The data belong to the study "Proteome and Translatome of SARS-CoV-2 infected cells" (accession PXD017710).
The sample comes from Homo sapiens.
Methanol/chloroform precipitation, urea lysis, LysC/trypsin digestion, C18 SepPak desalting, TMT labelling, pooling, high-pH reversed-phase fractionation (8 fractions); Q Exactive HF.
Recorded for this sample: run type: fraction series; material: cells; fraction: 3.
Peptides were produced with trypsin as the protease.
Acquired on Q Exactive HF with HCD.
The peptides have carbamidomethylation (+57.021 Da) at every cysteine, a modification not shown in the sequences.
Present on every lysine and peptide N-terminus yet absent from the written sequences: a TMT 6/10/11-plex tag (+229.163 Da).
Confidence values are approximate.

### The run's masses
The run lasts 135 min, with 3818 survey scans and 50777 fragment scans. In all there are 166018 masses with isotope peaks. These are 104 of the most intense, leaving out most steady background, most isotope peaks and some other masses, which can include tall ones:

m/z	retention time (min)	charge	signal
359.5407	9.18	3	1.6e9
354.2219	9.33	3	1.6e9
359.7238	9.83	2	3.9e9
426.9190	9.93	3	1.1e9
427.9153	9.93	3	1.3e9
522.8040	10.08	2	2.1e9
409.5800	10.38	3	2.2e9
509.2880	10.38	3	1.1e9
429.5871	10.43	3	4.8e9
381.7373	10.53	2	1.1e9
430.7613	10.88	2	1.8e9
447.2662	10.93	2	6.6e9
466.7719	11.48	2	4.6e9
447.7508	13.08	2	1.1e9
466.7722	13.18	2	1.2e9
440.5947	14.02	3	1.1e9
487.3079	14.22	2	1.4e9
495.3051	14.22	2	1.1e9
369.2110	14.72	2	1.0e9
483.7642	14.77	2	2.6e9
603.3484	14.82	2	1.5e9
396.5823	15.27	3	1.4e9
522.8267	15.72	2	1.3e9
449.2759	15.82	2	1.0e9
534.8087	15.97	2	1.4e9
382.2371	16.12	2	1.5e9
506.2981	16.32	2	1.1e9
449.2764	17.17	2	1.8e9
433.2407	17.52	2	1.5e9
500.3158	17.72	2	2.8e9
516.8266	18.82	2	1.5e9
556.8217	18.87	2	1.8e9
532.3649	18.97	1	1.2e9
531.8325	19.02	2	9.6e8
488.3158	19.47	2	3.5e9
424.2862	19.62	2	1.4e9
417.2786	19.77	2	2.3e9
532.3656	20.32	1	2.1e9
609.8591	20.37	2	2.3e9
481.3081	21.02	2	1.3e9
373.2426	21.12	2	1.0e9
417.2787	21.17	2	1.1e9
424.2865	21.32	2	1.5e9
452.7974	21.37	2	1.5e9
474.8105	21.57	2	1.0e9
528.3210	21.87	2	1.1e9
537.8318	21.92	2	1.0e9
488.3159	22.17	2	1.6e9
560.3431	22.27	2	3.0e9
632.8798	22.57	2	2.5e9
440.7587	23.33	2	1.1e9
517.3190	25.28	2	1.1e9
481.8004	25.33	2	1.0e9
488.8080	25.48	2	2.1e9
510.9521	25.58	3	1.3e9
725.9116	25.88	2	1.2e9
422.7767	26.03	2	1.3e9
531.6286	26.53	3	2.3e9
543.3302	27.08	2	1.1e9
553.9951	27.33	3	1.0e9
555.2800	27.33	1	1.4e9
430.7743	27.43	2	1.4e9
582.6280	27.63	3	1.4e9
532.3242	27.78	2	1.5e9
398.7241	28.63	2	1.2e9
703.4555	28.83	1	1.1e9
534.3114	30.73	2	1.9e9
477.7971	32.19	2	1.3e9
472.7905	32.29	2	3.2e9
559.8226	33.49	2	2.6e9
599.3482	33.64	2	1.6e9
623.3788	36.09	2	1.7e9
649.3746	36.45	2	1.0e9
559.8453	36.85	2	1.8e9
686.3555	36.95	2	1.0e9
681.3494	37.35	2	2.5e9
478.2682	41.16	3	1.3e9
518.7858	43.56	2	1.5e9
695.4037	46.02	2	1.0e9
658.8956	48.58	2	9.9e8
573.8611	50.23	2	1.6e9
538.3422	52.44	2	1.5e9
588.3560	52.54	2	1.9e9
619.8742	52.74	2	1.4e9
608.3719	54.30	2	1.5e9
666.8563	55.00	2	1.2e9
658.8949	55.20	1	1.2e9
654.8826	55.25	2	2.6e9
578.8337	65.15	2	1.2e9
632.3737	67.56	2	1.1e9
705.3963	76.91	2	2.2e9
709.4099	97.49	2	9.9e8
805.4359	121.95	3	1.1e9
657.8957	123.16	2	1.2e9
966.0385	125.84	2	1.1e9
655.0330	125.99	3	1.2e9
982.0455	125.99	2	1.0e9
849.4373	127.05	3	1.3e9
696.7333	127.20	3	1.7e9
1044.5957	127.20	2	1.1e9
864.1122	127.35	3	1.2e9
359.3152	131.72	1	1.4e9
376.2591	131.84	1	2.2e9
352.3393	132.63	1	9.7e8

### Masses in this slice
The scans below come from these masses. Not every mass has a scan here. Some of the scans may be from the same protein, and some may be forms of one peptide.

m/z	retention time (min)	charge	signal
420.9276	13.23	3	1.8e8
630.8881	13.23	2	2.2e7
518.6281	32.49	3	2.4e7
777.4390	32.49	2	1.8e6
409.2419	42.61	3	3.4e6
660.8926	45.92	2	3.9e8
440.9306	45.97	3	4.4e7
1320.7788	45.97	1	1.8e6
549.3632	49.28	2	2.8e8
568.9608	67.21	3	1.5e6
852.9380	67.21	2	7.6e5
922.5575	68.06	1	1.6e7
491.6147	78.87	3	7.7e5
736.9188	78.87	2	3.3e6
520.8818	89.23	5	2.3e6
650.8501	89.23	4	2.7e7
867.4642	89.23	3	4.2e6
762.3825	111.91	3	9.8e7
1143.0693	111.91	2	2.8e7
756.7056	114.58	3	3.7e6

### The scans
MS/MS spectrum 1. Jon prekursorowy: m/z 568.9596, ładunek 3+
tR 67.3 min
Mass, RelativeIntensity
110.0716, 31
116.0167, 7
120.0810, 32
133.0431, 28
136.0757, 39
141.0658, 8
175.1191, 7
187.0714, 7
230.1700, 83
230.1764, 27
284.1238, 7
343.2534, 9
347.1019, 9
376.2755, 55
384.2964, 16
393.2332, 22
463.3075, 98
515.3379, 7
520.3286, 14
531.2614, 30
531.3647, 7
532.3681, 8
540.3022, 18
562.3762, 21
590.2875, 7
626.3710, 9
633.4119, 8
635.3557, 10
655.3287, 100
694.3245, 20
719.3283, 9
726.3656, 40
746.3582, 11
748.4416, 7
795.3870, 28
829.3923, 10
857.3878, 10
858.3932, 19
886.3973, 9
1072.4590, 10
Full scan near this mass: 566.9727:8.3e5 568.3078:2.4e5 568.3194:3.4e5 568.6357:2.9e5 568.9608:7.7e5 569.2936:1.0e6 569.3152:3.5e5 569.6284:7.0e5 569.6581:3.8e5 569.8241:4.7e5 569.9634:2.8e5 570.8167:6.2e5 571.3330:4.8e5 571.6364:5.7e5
Peak annotations:
| m/z | ion |
|---|---|
| 376.2755 | y1 +K |
| 463.3075 | y2 +S |
| 562.3762 | y3 +V |
| 633.4119 | y4 +A |
| 748.4416 | y5 +D |
| 393.2332 | b1 +Y |
| 540.3022 | b2 +F |
| 655.3287 | b3 +D |
| 726.3656 | b4 +A |
| 886.3973 | b5 +C |
| 1072.4590 | b7 +AD |
| 187.0714 | int(DA) |
| 347.1019 | int(DAC) |
| 120.0810 | imm(F) |
| 133.0431 | imm(C(cam)) |
| 136.0757 | imm(Y) |
| 230.1700 | cleaved tag |
Proposed sequence: YFDACADAVSK
Match confidence: firm, 99%
Alternative assignments: none
Source protein: Ceramide transfer protein (CERT1, Q9Y5P4)

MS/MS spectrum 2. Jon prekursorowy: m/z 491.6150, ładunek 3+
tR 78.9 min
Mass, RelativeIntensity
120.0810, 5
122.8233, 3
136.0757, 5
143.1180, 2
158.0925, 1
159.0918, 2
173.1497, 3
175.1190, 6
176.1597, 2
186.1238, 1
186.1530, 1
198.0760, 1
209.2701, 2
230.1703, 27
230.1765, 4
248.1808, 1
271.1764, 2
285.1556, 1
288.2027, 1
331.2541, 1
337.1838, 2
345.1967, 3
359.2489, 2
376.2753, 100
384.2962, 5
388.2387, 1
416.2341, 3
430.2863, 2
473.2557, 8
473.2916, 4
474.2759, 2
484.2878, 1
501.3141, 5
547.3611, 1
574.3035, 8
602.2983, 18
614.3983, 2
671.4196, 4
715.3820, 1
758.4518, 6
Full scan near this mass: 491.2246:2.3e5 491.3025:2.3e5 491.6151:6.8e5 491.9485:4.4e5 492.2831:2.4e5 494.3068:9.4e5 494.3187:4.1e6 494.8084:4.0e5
Peak annotations:
| m/z | ion |
|---|---|
| 175.1190 | y1 +R |
| 288.2027 | y2 +L |
| 501.3141 | y4 +NV |
| 614.3983 | y5 +L |
| 671.4196 | y6 +G |
| 758.4518 | y7 +S |
| 345.1967 | b1 +D |
| 416.2341 | b2 +A |
| 473.2557 | b3 +G |
| 602.2983 | b4 +Q(+0.98) |
| 715.3820 | b5 +I |
| 158.0925 | y1-NH3 |
| 271.1764 | y2-NH3 |
| 484.2878 | y4-NH3 |
| 388.2387 | a2 |
| 574.3035 | a4 |
| 285.1556 | int(GLN) |
| 230.1703 | cleaved tag |
Proposed sequence: DAGQ(+0.98)ISGLNVLR
Match confidence: firm, 99%
Alternative assignments: none
Source protein: Stress-70 protein, mitochondrial (HSPA9, P38646)

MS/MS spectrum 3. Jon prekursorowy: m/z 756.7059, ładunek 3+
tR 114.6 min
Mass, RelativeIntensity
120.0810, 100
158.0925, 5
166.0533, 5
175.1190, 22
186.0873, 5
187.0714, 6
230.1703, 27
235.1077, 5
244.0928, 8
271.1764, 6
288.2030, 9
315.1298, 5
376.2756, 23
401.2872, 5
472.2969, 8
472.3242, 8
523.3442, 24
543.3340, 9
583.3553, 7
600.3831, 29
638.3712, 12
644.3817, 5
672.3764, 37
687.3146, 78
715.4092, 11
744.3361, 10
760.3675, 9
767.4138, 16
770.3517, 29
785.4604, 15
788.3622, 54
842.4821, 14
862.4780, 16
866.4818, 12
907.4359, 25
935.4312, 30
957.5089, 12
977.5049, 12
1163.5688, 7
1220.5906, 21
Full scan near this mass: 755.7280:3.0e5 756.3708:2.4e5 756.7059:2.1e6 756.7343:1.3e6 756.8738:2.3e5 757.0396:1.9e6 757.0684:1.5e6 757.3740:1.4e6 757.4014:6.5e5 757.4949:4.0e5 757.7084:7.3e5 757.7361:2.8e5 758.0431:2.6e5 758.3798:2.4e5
Peak annotations:
| m/z | ion |
|---|---|
| 175.1190 | y1 +R |
| 288.2030 | y2 +L |
| 401.2872 | y3 +L |
| 472.3242 | y4 +A |
| 600.3831 | y5 +Q |
| 715.4092 | y6 +D |
| 862.4780 | y7 +F |
| 977.5049 | y8 +D |
| 1163.5688 | y10 +GE |
| 1220.5906 | y11 +G |
| 687.3146 | b5 |
| 788.3622 | b6 +T |
| 935.4312 | b7 +F |
| 158.0925 | y1-NH3 |
| 271.1764 | y2-NH3 |
| 583.3553 | y5-NH3 |
| 770.3517 | b6-H2O |
| 760.3675 | a6 |
| 907.4359 | a7 |
| 187.0714 | int(GE) |
| 244.0928 | int(DQ) |
| 315.1298 | int(DQA) |
| 120.0810 | imm(F) |
| 230.1703 | cleaved tag |
Proposed sequence: STN(-17.03)GDTFLGGEDFDQALLR
Match confidence: fair, 70%
Alternative assignments: none of these (speculative, 30%)
Source protein: Stress-70 protein, mitochondrial (HSPA9, P38646), if the peptide is right

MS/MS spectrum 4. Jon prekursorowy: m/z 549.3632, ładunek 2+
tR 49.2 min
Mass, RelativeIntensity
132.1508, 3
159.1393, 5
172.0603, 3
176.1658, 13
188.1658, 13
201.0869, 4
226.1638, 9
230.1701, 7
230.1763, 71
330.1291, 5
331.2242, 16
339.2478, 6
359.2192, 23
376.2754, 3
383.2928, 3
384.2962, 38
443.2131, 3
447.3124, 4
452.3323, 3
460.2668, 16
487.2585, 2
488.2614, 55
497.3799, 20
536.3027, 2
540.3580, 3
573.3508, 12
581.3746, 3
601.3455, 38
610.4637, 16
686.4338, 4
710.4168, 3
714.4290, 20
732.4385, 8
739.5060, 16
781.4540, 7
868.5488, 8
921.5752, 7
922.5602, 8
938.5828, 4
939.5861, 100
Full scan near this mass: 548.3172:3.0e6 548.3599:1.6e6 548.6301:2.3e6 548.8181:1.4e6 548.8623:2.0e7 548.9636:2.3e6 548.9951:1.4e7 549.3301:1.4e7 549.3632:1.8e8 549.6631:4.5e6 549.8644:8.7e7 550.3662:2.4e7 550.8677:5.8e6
Peak annotations: no assignments
Proposed sequence: not identified

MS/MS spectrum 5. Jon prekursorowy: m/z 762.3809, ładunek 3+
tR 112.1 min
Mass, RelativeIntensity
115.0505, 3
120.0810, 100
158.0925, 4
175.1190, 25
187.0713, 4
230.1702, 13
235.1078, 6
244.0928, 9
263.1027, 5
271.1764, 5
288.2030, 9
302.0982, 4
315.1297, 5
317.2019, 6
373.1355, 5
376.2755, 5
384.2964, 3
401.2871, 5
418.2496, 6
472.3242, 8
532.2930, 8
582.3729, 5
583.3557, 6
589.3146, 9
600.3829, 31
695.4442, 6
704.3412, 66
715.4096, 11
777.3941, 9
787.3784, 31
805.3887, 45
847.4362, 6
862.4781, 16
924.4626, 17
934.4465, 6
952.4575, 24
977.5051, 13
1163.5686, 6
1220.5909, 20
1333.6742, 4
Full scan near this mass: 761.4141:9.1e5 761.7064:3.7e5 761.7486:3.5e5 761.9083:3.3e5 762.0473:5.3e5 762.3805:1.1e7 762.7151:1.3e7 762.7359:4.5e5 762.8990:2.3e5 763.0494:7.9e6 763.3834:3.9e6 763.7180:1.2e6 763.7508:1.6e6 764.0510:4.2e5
Peak annotations:
| m/z | ion |
|---|---|
| 175.1190 | y1 +R |
| 288.2030 | y2 +L |
| 401.2871 | y3 +L |
| 472.3242 | y4 +A |
| 600.3829 | y5 +Q |
| 715.4096 | y6 +D |
| 862.4781 | y7 +F |
| 977.5051 | y8 +D |
| 1163.5686 | y10 +GE |
| 1220.5909 | y11 +G |
| 1333.6742 | y12 +L |
| 934.4465 | y17 2+ |
| 317.2019 | b1 +S |
| 418.2496 | b2 +T |
| 532.2930 | b3 +N |
| 589.3146 | b4 +G |
| 704.3412 | b5 +D |
| 805.3887 | b6 +T |
| 952.4575 | b7 +F |
| 158.0925 | y1-NH3 |
| 271.1764 | y2-NH3 |
| 583.3557 | y5-NH3 |
| 787.3784 | b6-H2O |
| 777.3941 | a6 |
| 924.4626 | a7 |
| 115.0505 | int(GG) |
| 187.0713 | int(GE) |
| 235.1078 | int(DF-CO) |
| 244.0928 | int(DQ) |
| 263.1027 | int(DF) |
| 302.0982 | int(GED) |
| 315.1297 | int(DQA) |
| 120.0810 | imm(F) |
| 230.1702 | cleaved tag |
Proposed sequence: STNGDTFLGGEDFDQALLR
Match confidence: firm, 99%
Alternative assignments: none
Source protein: Stress-70 protein, mitochondrial (HSPA9, P38646)

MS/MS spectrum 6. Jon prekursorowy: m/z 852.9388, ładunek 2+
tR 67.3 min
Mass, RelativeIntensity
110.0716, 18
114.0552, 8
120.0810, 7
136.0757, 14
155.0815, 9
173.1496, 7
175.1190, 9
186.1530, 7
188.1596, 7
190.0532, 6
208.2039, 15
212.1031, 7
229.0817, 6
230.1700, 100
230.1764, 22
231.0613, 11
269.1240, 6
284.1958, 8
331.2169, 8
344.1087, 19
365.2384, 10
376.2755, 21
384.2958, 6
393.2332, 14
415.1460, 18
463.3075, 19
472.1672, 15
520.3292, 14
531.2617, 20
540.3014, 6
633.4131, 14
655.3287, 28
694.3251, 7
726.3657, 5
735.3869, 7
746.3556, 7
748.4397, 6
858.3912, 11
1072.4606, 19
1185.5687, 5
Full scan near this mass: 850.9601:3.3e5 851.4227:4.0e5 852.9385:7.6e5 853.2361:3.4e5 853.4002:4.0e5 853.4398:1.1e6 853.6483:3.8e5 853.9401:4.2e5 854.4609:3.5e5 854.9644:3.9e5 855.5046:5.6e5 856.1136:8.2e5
Same neutral mass as scan 1, in a different charge state and at about the same time. Recurring here: scan 1's b2, b3, b4, b7, y1, y2, y4 and y5.
Peak annotations:
| m/z | ion |
|---|---|
| 376.2755 | y1 +K |
| 463.3075 | y2 +S |
| 633.4131 | y4 +AV |
| 748.4397 | y5 +D |
| 393.2332 | b1 +Y |
| 540.3014 | b2 +F |
| 655.3287 | b3 +D |
| 726.3657 | b4 +A |
| 1072.4606 | b7 +CAD |
| 365.2384 | a1 |
| 120.0810 | imm(F) |
| 136.0757 | imm(Y) |
| 230.1700 | cleaved tag |
Proposed sequence: YFDACADAVSK
Match confidence: firm, 99%
Alternative assignments: none
Source protein: Ceramide transfer protein (CERT1, Q9Y5P4)

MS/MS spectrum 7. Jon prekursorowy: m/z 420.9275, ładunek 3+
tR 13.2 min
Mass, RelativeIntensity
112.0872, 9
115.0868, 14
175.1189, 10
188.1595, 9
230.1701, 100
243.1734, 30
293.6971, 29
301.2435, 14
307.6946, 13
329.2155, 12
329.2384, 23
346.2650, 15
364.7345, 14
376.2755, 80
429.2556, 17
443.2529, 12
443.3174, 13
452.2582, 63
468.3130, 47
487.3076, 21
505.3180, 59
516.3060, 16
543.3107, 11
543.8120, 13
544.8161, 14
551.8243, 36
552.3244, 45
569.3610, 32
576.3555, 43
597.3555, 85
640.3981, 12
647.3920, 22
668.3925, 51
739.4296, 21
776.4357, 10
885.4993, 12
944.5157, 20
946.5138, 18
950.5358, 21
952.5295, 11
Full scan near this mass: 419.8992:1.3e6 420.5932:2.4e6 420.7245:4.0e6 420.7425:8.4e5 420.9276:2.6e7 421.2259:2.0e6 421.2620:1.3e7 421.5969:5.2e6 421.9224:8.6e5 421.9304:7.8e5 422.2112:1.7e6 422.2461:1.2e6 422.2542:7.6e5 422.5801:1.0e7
Peak annotations:
| m/z | ion |
|---|---|
| 376.2755 | y1 +K |
| 505.3180 | y2 +E |
| 576.3555 | y3 +A |
| 647.3920 | y4 +A |
| 776.4357 | y5 +E |
| 329.2384 | b1 +V |
| 243.1734 | b2 2+ +R |
| 307.6946 | b3 2+ +E |
| 885.4993 | b6 +AAE |
| 443.2529 | b6 2+ |
| 487.3076 | y2-H2O |
| 468.3130 | b2-NH3 |
| 597.3555 | b3-NH3 |
| 668.3925 | b4-NH3 |
| 739.4296 | b5-NH3 |
| 301.2435 | a1 |
| 112.0872 | imm(R-NH3) |
| 230.1701 | cleaved tag |
Proposed sequence: VREAAEK
Match confidence: firm, 99%
Alternative assignments: none
Source protein: Stress-70 protein, mitochondrial (HSPA9, P38646)

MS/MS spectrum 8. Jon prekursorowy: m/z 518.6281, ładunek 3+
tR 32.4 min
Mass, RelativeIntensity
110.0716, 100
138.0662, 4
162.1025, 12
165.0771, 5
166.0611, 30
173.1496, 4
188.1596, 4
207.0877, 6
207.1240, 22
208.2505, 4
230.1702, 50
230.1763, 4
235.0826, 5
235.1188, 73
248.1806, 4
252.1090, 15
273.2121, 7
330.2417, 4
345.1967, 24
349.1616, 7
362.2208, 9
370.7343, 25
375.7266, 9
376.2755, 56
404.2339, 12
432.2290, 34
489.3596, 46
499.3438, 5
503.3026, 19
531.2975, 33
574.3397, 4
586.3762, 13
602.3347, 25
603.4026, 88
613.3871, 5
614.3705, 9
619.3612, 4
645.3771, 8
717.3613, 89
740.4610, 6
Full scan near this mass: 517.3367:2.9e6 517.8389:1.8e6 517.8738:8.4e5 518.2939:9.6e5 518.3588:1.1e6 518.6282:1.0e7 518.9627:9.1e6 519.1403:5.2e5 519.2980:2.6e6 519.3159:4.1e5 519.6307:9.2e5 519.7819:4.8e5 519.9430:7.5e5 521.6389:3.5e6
Peak annotations:
| m/z | ion |
|---|---|
| 376.2755 | y1 +K |
| 489.3596 | y2 +L |
| 603.4026 | y3 +N |
| 740.4610 | y4 +H |
| 370.7343 | y4 2+ |
| 345.1967 | b1 +D |
| 432.2290 | b2 +S |
| 531.2975 | b3 +V |
| 602.3347 | b4 +A |
| 717.3613 | b5 +D |
| 586.3762 | y3-NH3 |
| 362.2208 | y4-NH3 2+ |
| 404.2339 | a2 |
| 503.3026 | a3 |
| 574.3397 | a4 |
| 207.1240 | int(PH-CO) |
| 235.1188 | int(PH) |
| 252.1090 | int(HN) |
| 349.1616 | int(PHN) |
| 110.0716 | imm(H) |
| 230.1702 | cleaved tag |
Proposed sequence: DSVADPHNLK
Match confidence: firm, 99%
Alternative assignments: none
Source protein: Oxaloacetate tautomerase FAHD2B, mitochondrial (FAHD2B, Q6P2I3) (or a close relative)

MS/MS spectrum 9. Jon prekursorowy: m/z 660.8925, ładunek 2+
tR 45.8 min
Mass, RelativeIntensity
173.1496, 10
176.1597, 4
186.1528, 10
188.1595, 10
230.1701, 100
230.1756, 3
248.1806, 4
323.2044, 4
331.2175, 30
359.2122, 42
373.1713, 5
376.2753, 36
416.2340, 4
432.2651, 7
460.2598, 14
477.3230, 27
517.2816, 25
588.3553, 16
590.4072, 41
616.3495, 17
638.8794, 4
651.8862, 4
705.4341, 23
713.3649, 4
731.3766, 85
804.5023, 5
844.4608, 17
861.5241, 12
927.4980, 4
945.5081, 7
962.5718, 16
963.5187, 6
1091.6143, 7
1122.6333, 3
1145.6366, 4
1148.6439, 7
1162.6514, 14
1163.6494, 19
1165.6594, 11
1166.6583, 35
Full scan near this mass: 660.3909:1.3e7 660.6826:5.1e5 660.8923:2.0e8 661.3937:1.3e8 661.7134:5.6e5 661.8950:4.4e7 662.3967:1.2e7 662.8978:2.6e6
Peak annotations:
| m/z | ion |
|---|---|
| 376.2753 | y1 +K |
| 477.3230 | y2 +T |
| 590.4072 | y3 +L |
| 705.4341 | y4 +D |
| 804.5023 | y5 +V |
| 861.5241 | y6 +G |
| 962.5718 | y7 +T |
| 359.2122 | b1 +E |
| 460.2598 | b2 +T |
| 517.2816 | b3 +G |
| 616.3495 | b4 +V |
| 731.3766 | b5 +D |
| 844.4608 | b6 +L |
| 945.5081 | b7 +T |
| 713.3649 | b5-H2O |
| 927.4980 | b7-H2O |
| 331.2175 | a1 |
| 432.2651 | a2 |
| 588.3553 | a4 |
| 651.8862 | prec-H2O 2+ |
| 373.1713 | int(TGVD) |
| 230.1701 | cleaved tag |
Proposed sequence: ETGVDLTK
Match confidence: firm, 99%
Alternative assignments: none
Source protein: Stress-70 protein, mitochondrial (HSPA9, P38646)

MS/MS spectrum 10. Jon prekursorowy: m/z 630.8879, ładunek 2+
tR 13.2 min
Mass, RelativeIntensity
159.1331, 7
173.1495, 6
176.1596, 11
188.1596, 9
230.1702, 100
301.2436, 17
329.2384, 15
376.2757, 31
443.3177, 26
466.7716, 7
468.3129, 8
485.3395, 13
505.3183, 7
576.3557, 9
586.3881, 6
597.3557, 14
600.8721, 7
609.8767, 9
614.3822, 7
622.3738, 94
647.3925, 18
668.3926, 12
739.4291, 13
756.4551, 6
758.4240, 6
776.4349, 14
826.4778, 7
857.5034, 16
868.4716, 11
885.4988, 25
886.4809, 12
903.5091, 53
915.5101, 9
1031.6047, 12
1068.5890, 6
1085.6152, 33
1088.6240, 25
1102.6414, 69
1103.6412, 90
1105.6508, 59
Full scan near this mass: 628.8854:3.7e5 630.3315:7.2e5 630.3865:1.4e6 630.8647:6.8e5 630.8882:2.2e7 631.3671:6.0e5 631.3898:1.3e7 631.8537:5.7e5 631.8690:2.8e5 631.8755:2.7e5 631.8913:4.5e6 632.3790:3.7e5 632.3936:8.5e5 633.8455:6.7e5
Same neutral mass as scan 7, at another charge and at about the same time. Recurring here: scan 7's b1, b6, y1, y2, y3, y4 and y5.
Peak annotations:
| m/z | ion |
|---|---|
| 376.2757 | y1 +K |
| 505.3183 | y2 +E |
| 576.3557 | y3 +A |
| 647.3925 | y4 +A |
| 776.4349 | y5 +E |
| 466.7716 | y6 2+ +R |
| 329.2384 | b1 +V |
| 485.3395 | b2 +R |
| 614.3822 | b3 +E |
| 756.4551 | b5 +AA |
| 885.4988 | b6 +E |
| 758.4240 | y5-H2O |
| 915.5101 | y6-NH3 |
| 468.3129 | b2-NH3 |
| 597.3557 | b3-NH3 |
| 668.3926 | b4-NH3 |
| 739.4291 | b5-NH3 |
| 868.4716 | b6-NH3 |
| 301.2436 | a1 |
| 586.3881 | a3 |
| 857.5034 | a6 |
| 622.3738 | prec-NH3 2+ |
| 230.1702 | cleaved tag |
Proposed sequence: VREAAEK
Match confidence: firm, 99%
Alternative assignments: none
Source protein: Stress-70 protein, mitochondrial (HSPA9, P38646)

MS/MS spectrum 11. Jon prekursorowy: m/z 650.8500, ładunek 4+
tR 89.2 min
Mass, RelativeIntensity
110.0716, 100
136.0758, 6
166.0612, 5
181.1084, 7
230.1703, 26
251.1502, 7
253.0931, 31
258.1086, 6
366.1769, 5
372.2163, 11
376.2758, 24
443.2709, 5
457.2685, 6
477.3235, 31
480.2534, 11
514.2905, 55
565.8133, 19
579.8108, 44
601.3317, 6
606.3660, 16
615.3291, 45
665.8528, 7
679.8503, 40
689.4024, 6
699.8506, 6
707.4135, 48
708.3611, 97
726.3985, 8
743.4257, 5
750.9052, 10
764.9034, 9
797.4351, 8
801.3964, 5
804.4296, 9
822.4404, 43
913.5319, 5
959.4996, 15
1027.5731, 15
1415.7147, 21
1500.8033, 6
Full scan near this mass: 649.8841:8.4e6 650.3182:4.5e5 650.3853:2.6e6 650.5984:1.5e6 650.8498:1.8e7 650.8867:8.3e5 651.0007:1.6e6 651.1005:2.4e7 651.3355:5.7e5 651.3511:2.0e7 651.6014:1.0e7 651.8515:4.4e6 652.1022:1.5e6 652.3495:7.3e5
Peak annotations:
| m/z | ion |
|---|---|
| 376.2758 | y1 +K |
| 477.3235 | y2 +T |
| 606.3660 | y3 +E |
| 707.4135 | y4 +T |
| 822.4404 | y5 +D |
| 959.4996 | y6 +H |
| 480.2534 | y6 2+ |
| 743.4257 | b4 |
| 372.2163 | b4 2+ |
| 913.5319 | b6 +AV |
| 457.2685 | b6 2+ |
| 1027.5731 | b7 +N |
| 514.2905 | b7 2+ |
| 579.8108 | b8 2+ +M |
| 615.3291 | b9 2+ +A |
| 679.8503 | b10 2+ +E |
| 1415.7147 | b11 +G |
| 708.3611 | b11 2+ |
| 764.9034 | b12 2+ +I |
| 689.4024 | y4-H2O |
| 804.4296 | y5-H2O |
| 726.3985 | b4-NH3 |
| 797.4351 | b5-NH3 |
| 699.8506 | b11-NH3 2+ |
| 251.1502 | int(IH) |
| 253.0931 | int(HD) |
| 258.1086 | int(AEG) |
| 366.1769 | int(IHD) |
| 110.0716 | imm(H) |
| 230.1703 | cleaved tag |
Proposed sequence: ERVEAVNMAEGIIHDTETK
Match confidence: firm, 98%
Alternative assignments: none
Source protein: Stress-70 protein, mitochondrial (HSPA9, P38646)

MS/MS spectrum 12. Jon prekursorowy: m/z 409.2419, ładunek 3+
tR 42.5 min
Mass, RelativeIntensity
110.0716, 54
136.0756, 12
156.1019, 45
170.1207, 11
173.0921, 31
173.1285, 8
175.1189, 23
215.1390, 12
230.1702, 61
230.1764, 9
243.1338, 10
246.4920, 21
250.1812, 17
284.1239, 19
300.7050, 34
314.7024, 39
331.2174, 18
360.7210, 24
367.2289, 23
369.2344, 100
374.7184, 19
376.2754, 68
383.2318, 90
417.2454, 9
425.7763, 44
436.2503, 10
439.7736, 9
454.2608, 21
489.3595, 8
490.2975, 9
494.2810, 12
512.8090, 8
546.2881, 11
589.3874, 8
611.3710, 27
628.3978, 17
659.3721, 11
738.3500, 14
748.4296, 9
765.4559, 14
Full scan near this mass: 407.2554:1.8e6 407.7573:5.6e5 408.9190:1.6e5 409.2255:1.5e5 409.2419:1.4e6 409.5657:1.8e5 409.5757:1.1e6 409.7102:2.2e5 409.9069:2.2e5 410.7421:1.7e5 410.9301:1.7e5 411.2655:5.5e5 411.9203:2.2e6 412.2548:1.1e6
Peak annotations:
| m/z | ion |
|---|---|
| 175.1189 | y1 +R |
| 417.2454 | y3 +LE |
| 546.2881 | y4 +E |
| 659.3721 | y5 +L |
| 367.2289 | b1 +H |
| 454.2608 | b2 +S |
| 436.2503 | b2-H2O |
| 110.0716 | imm(H) |
| 230.1702 | cleaved tag |
Proposed sequence: HSLLELER
Match confidence: firm, 99%
Alternative assignments: none
Source protein: NAD(P)H pyrophosphatase NUDT13, mitochondrial (NUDT13, Q86X67)

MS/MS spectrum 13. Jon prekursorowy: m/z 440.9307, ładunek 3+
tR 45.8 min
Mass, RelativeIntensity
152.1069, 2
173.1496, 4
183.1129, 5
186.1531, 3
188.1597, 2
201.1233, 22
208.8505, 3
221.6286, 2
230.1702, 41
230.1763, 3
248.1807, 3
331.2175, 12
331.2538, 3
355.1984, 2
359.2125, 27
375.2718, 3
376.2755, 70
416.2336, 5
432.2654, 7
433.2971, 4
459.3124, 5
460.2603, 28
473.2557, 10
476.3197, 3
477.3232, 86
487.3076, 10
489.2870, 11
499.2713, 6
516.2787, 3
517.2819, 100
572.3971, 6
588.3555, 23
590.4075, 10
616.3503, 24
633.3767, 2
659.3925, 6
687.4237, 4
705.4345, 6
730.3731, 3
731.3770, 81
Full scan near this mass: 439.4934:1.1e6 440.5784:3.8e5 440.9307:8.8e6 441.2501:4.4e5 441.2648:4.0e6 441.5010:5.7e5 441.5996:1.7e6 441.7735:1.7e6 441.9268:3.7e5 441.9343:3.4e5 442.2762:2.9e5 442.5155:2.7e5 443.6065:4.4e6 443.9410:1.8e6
The same neutral mass as scan 9, at another charge and at about the same time. Recurring here: that scan's b2, b3, b4, b5, y1, y2, y3 and y4.
Peak annotations:
| m/z | ion |
|---|---|
| 376.2755 | y1 +K |
| 477.3232 | y2 +T |
| 590.4075 | y3 +L |
| 705.4345 | y4 +D |
| 359.2125 | b1 +E |
| 460.2603 | b2 +T |
| 517.2819 | b3 +G |
| 616.3503 | b4 +V |
| 731.3770 | b5 +D |
| 459.3124 | y2-H2O |
| 572.3971 | y3-H2O |
| 687.4237 | y4-H2O |
| 499.2713 | b3-H2O |
| 331.2175 | a1 |
| 432.2654 | a2 |
| 489.2870 | a3 |
| 588.3555 | a4 |
| 230.1702 | cleaved tag |
Proposed sequence: ETGVDLTK
Match confidence: firm, 99%
Alternative assignments: none
Source protein: Stress-70 protein, mitochondrial (HSPA9, P38646)

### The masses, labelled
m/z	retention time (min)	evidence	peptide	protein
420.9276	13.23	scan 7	VREAAEK	HSPA9
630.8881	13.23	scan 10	VREAAEK	HSPA9
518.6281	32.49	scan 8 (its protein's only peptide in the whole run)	DSVADPHNLK	FAHD2B (or a close relative) (rests on one peptide)
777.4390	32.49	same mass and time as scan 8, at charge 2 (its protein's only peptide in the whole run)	DSVADPHNLK	FAHD2B (or a close relative) (rests on one peptide)
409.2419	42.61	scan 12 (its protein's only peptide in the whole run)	HSLLELER	NUDT13 (rests on one peptide)
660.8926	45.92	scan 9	ETGVDLTK	HSPA9
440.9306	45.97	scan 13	ETGVDLTK	HSPA9
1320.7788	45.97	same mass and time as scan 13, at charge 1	ETGVDLTK	HSPA9
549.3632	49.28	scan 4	no label	-
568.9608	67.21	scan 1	YFDACADAVSK	CERT1
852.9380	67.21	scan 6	YFDACADAVSK	CERT1
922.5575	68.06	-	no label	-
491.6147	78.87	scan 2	DAGQ(+0.98)ISGLNVLR	HSPA9
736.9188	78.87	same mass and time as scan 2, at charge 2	DAGQ(+0.98)ISGLNVLR	HSPA9
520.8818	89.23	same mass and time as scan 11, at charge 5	ERVEAVNMAEGIIHDTETK	HSPA9
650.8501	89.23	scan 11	ERVEAVNMAEGIIHDTETK	HSPA9
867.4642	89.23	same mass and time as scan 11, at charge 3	ERVEAVNMAEGIIHDTETK	HSPA9
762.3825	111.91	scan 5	STNGDTFLGGEDFDQALLR	HSPA9
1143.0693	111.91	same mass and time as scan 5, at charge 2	STNGDTFLGGEDFDQALLR	HSPA9
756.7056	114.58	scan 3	STN(-17.03)GDTFLGGEDFDQALLR (uncertain)	HSPA9, if the peptide is right

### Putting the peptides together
- Scans 2, 5, 7, 9, 10, 11 and 13: 5 peptides of Stress-70 protein, mitochondrial (HSPA9, P38646). These scans cover residues 207-218, 266-284, 293-300, 308-314 and 577-595 of its 679 residues. Scan 3 may belong here too.